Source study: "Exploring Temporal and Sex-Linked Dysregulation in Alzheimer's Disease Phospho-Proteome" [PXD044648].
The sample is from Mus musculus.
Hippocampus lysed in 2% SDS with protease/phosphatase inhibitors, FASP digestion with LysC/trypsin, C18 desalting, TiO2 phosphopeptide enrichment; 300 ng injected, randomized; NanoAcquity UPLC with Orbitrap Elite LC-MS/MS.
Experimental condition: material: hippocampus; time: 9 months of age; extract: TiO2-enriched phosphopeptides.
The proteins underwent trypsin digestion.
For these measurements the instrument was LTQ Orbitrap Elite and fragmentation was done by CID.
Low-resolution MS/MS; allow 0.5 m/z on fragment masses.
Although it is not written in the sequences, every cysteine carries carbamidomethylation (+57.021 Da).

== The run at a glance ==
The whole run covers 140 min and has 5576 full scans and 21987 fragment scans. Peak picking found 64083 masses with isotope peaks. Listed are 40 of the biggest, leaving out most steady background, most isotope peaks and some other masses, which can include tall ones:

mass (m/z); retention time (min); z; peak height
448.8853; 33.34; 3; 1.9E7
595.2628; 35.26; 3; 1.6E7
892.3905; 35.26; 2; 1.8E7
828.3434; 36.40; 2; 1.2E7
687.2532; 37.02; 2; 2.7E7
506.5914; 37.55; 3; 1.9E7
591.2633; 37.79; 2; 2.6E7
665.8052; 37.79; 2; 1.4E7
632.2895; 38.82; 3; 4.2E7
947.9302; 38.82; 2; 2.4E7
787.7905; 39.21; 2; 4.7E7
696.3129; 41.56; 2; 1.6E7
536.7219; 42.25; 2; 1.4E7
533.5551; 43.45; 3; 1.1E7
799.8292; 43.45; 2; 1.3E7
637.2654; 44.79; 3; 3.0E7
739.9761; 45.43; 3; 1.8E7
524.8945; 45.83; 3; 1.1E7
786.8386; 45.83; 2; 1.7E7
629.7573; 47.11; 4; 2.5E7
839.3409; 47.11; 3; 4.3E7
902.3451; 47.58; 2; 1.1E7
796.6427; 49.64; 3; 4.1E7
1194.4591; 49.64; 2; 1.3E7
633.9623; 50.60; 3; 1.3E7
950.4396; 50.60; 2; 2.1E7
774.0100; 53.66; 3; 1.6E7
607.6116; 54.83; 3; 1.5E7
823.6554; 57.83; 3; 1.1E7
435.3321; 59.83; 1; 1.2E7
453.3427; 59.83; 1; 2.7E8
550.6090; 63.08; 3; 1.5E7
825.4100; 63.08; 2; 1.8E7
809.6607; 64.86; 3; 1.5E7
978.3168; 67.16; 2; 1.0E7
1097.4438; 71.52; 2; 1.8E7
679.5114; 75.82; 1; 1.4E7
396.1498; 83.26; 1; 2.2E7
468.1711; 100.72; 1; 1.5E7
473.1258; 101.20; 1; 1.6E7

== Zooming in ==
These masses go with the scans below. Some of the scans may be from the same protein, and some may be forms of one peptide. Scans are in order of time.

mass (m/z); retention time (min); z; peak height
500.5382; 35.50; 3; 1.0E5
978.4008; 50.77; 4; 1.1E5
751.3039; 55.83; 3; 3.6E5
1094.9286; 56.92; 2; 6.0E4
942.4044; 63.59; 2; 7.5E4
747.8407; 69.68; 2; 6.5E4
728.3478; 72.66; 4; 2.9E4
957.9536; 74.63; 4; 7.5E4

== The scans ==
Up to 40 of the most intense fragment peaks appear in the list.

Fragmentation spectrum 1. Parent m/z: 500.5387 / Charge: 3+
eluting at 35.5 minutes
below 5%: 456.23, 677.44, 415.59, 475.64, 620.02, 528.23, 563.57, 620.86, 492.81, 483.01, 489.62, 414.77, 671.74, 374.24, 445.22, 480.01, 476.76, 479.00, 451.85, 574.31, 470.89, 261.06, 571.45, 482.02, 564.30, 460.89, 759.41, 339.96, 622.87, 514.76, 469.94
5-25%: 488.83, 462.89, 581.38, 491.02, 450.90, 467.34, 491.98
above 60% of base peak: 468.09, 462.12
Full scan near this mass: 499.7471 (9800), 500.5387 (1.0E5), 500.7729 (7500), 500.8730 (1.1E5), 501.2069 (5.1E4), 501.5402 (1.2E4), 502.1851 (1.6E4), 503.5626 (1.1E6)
Candidate: HMQM[+15.9949]SS[+79.9663]QEALNK 0.35; HM[+15.9949]QMS[+79.9663]SQEALNK 0.35; HM[+15.9949]QMSS[+79.9663]QEALNK 0.25
The peaks do not settle the modification site.
From: Voltage-dependent R-type calcium channel subunit alpha-1E (Cacna1e, Q61290)
Fragment annotation, assuming the first:
  468.09 precursor-H3PO4³⁺
  677.44 b11²⁺
  528.23 b8²⁺
  414.77 b7-H3PO4²⁺
  374.24 y3
  445.22 y4

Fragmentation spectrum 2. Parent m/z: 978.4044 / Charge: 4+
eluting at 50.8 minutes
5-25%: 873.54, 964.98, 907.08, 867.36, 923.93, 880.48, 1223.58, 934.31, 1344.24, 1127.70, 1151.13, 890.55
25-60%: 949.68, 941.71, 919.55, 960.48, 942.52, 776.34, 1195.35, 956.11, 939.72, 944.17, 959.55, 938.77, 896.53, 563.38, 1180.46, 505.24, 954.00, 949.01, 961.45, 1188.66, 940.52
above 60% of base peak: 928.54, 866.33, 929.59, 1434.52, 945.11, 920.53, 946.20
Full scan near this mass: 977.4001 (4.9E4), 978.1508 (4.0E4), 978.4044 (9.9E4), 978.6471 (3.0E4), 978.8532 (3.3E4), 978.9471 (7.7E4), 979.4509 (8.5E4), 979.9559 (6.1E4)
Candidate: unknown

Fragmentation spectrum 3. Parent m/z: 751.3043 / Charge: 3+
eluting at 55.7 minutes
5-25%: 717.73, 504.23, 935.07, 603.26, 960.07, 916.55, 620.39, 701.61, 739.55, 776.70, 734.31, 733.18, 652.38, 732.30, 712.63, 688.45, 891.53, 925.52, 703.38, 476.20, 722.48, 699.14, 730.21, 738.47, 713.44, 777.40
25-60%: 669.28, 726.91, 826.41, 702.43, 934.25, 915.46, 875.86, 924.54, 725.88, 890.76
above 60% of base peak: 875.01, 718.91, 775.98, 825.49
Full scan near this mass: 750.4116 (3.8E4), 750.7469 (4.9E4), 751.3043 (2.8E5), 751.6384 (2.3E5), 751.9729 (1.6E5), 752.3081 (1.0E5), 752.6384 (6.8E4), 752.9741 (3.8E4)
Candidate: FGEAVVVGRPGSGDGDS[+79.9663]DQS[+79.9663]R 0.30; FGEAVVVGRPGS[+79.9663]GDGDSDQS[+79.9663]R 0.30; FGEAVVVGRPGS[+79.9663]GDGDS[+79.9663]DQSR 0.25
The peaks do not settle the modification site.
From: Voltage-dependent R-type calcium channel subunit alpha-1E (Cacna1e, Q61290)
Fragment annotation, assuming the first:
  875.01 y16²⁺
  718.91 precursor-H3PO4³⁺
  775.98 y14²⁺
  825.49 y15²⁺
  669.28 y12²⁺
  726.91 y14-H3PO4²⁺
  702.43 b7 or y20³⁺
  915.46 b9
  924.54 y17²⁺
  504.23 b5
  603.26 b6
  960.07 y18²⁺
  916.55 b9 isotope
  476.20 a5
  738.47 y13-H2O²⁺

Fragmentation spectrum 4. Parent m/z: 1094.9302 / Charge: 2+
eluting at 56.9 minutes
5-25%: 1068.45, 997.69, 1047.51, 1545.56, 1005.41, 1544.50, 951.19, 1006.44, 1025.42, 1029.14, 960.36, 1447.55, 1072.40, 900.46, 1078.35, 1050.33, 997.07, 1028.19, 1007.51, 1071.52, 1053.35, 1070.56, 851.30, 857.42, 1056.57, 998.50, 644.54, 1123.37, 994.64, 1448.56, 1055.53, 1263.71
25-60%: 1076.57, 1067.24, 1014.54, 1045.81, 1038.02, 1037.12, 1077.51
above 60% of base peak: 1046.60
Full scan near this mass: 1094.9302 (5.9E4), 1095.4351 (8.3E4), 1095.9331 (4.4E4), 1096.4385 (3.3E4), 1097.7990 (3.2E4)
Candidate: NSSTGPTPDCS[+79.9663]PPS[+79.9663]PDTALK 0.80; NSSTGPTPDCS[+79.9663]PPSPDT[+79.9663]ALK 0.05
The peaks do not settle the modification site.
From: Ankyrin repeat and sterile alpha motif domain-containing protein 1B (Anks1b, Q8BIZ1)
Fragment annotation, assuming the first:
  1045.81 precursor-H3PO4²⁺
  1038.02 y19²⁺
  1545.56 b14
  1005.41 y9
  1544.50 y13 or b15-H3PO4
  951.19 y17²⁺
  1029.14 y19-H2O²⁺
  1447.55 y12 or b14-H3PO4
  900.46 y16²⁺
  851.30 y16-H3PO4²⁺
  857.42 b9
  644.54 y6
  994.64 y18²⁺

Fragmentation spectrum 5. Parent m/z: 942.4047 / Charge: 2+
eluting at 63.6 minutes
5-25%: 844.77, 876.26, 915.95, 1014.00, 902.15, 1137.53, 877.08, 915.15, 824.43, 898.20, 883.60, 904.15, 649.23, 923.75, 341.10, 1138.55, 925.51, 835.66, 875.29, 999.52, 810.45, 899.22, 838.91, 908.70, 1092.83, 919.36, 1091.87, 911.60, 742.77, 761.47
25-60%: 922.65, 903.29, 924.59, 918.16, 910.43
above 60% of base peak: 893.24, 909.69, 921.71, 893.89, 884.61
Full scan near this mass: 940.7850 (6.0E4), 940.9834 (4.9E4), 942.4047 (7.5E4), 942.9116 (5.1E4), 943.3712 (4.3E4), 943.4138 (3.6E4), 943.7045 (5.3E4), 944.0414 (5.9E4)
Candidate: S[+79.9663]PSDLS[+79.9663]PESPVLSSPPK 0.65; S[+79.9663]PSDLSPESPVLSS[+79.9663]PPK 0.10; S[+79.9663]PS[+79.9663]DLSPESPVLSSPPK 0.05
The peaks do not settle the modification site.
From: Stathmin-3 (Stmn3, O70166)
Fragment annotation, assuming the first:
  893.24 precursor-H3PO4²⁺
  1137.53 y11
  824.43 y8
  649.23 b6-H3PO4
  341.10 y3
  1138.55 y11 isotope
  875.29 b8-H3PO4
  761.47 y15-H3PO4²⁺

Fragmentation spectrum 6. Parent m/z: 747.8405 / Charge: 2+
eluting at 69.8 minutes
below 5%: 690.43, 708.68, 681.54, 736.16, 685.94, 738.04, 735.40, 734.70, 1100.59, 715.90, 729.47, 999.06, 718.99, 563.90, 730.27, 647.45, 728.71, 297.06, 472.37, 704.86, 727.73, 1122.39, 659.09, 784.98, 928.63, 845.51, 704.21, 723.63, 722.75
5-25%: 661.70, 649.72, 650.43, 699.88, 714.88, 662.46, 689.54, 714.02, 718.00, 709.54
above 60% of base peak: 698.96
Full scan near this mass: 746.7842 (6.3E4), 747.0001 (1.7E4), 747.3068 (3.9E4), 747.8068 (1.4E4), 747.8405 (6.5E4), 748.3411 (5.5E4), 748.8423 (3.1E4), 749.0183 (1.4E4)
Candidate: RAS[+79.9663]GQS[+79.9663]FEVILK 0.90
From: Stathmin-3 (Stmn3, O70166)
Fragment annotation:
  698.96 precursor-H3PO4²⁺
  1100.59 y9
  297.06 b3-H3PO4
  472.37 y4

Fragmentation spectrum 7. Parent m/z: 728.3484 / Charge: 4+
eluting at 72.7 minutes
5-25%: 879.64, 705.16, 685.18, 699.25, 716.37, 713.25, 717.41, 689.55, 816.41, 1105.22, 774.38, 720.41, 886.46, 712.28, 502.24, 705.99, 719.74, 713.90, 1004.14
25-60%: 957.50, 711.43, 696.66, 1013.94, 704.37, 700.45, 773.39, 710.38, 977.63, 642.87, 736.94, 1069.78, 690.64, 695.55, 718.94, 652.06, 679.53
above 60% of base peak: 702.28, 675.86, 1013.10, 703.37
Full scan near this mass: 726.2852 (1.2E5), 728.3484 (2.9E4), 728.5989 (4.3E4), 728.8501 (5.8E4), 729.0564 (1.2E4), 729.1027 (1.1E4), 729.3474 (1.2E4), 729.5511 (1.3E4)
Candidate: SEEETS[+79.9663]PLVTHQNPAGPVAIAPELESK 0.65; S[+79.9663]EEETSPLVTHQNPAGPVAIAPELESK 0.15; SEEET[+79.9663]SPLVTHQNPAGPVAIAPELESK 0.10
The peaks do not settle the modification site.
From: Neutral amino acid transporter A (Slc1a4, O35874)
Fragment annotation, assuming the first:
  702.28 y6
  1013.10 b19²⁺
  957.50 y9
  773.39 y7
  977.63 b18²⁺
  1069.78 b20²⁺
  879.64 y17²⁺ or b16²⁺
  685.18 y6-NH3 or y20-H2O³⁺
  1105.22 b21²⁺
  774.38 y7 isotope
  886.46 y8
  1004.14 b19-H2O²⁺

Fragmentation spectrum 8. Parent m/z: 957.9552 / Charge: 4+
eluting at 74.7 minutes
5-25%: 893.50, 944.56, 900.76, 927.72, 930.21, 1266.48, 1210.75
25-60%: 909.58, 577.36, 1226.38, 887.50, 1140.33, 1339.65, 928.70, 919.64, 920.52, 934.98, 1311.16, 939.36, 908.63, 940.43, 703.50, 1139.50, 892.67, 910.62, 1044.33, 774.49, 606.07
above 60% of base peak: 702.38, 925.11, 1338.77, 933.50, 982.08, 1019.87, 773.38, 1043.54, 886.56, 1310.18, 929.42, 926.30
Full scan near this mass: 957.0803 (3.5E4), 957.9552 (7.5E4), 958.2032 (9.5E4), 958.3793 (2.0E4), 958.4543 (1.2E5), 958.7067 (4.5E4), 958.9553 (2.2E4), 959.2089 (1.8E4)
Candidate: VEAIPNS[+79.9663]KSEEETS[+79.9663]PLVTHQNPAGPVAIAPELESK 0.30; VEAIPNSKS[+79.9663]EEETS[+79.9663]PLVTHQNPAGPVAIAPELESK 0.25; VEAIPNSKSEEET[+79.9663]S[+79.9663]PLVTHQNPAGPVAIAPELESK 0.10; VEAIPNSKSEEETS[+79.9663]PLVT[+79.9663]HQNPAGPVAIAPELESK 0.05
The peaks do not settle the modification site.
From: Neutral amino acid transporter A (Slc1a4, O35874), if the peptide is right
Fragment annotation, assuming the first:
  702.38 y6
  1338.77 b24²⁺
  933.50 precursor-H3PO4⁴⁺
  982.08 b27³⁺
  773.38 y7
  886.56 y8
  1310.18 b23²⁺
  1226.38 b21²⁺
  887.50 y8 isotope
  919.64 b8
  703.50 y6 isotope
  774.49 y7 isotope
  606.07 y12²⁺
  1210.75 y12

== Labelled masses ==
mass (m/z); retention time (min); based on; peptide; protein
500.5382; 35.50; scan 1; HMQM[+15.9949]SS[+79.9663]QEALNK (site uncertain); Cacna1e
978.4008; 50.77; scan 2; unknown; -
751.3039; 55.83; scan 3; FGEAVVVGRPGSGDGDS[+79.9663]DQS[+79.9663]R (site uncertain); Cacna1e
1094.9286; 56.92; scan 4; NSSTGPTPDCS[+79.9663]PPS[+79.9663]PDTALK (site uncertain); Anks1b
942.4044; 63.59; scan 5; S[+79.9663]PSDLS[+79.9663]PESPVLSSPPK (site uncertain); Stmn3
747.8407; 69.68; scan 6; RAS[+79.9663]GQS[+79.9663]FEVILK; Stmn3
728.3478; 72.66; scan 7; SEEETS[+79.9663]PLVTHQNPAGPVAIAPELESK (site uncertain); Slc1a4
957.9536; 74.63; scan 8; VEAIPNS[+79.9663]KSEEETS[+79.9663]PLVTHQNPAGPVAIAPELESK (only a guess); Slc1a4, if the peptide is right

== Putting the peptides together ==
- Scans 1 and 3: 2 peptides of Voltage-dependent R-type calcium channel subunit alpha-1E (Cacna1e, Q61290). These scans cover residues 4-24 and 789-800 of its 2272 residues.
- Scans 5 and 6: 2 peptides of Stathmin-3 (Stmn3, O70166). These scans cover residues 48-76 of its 180 residues.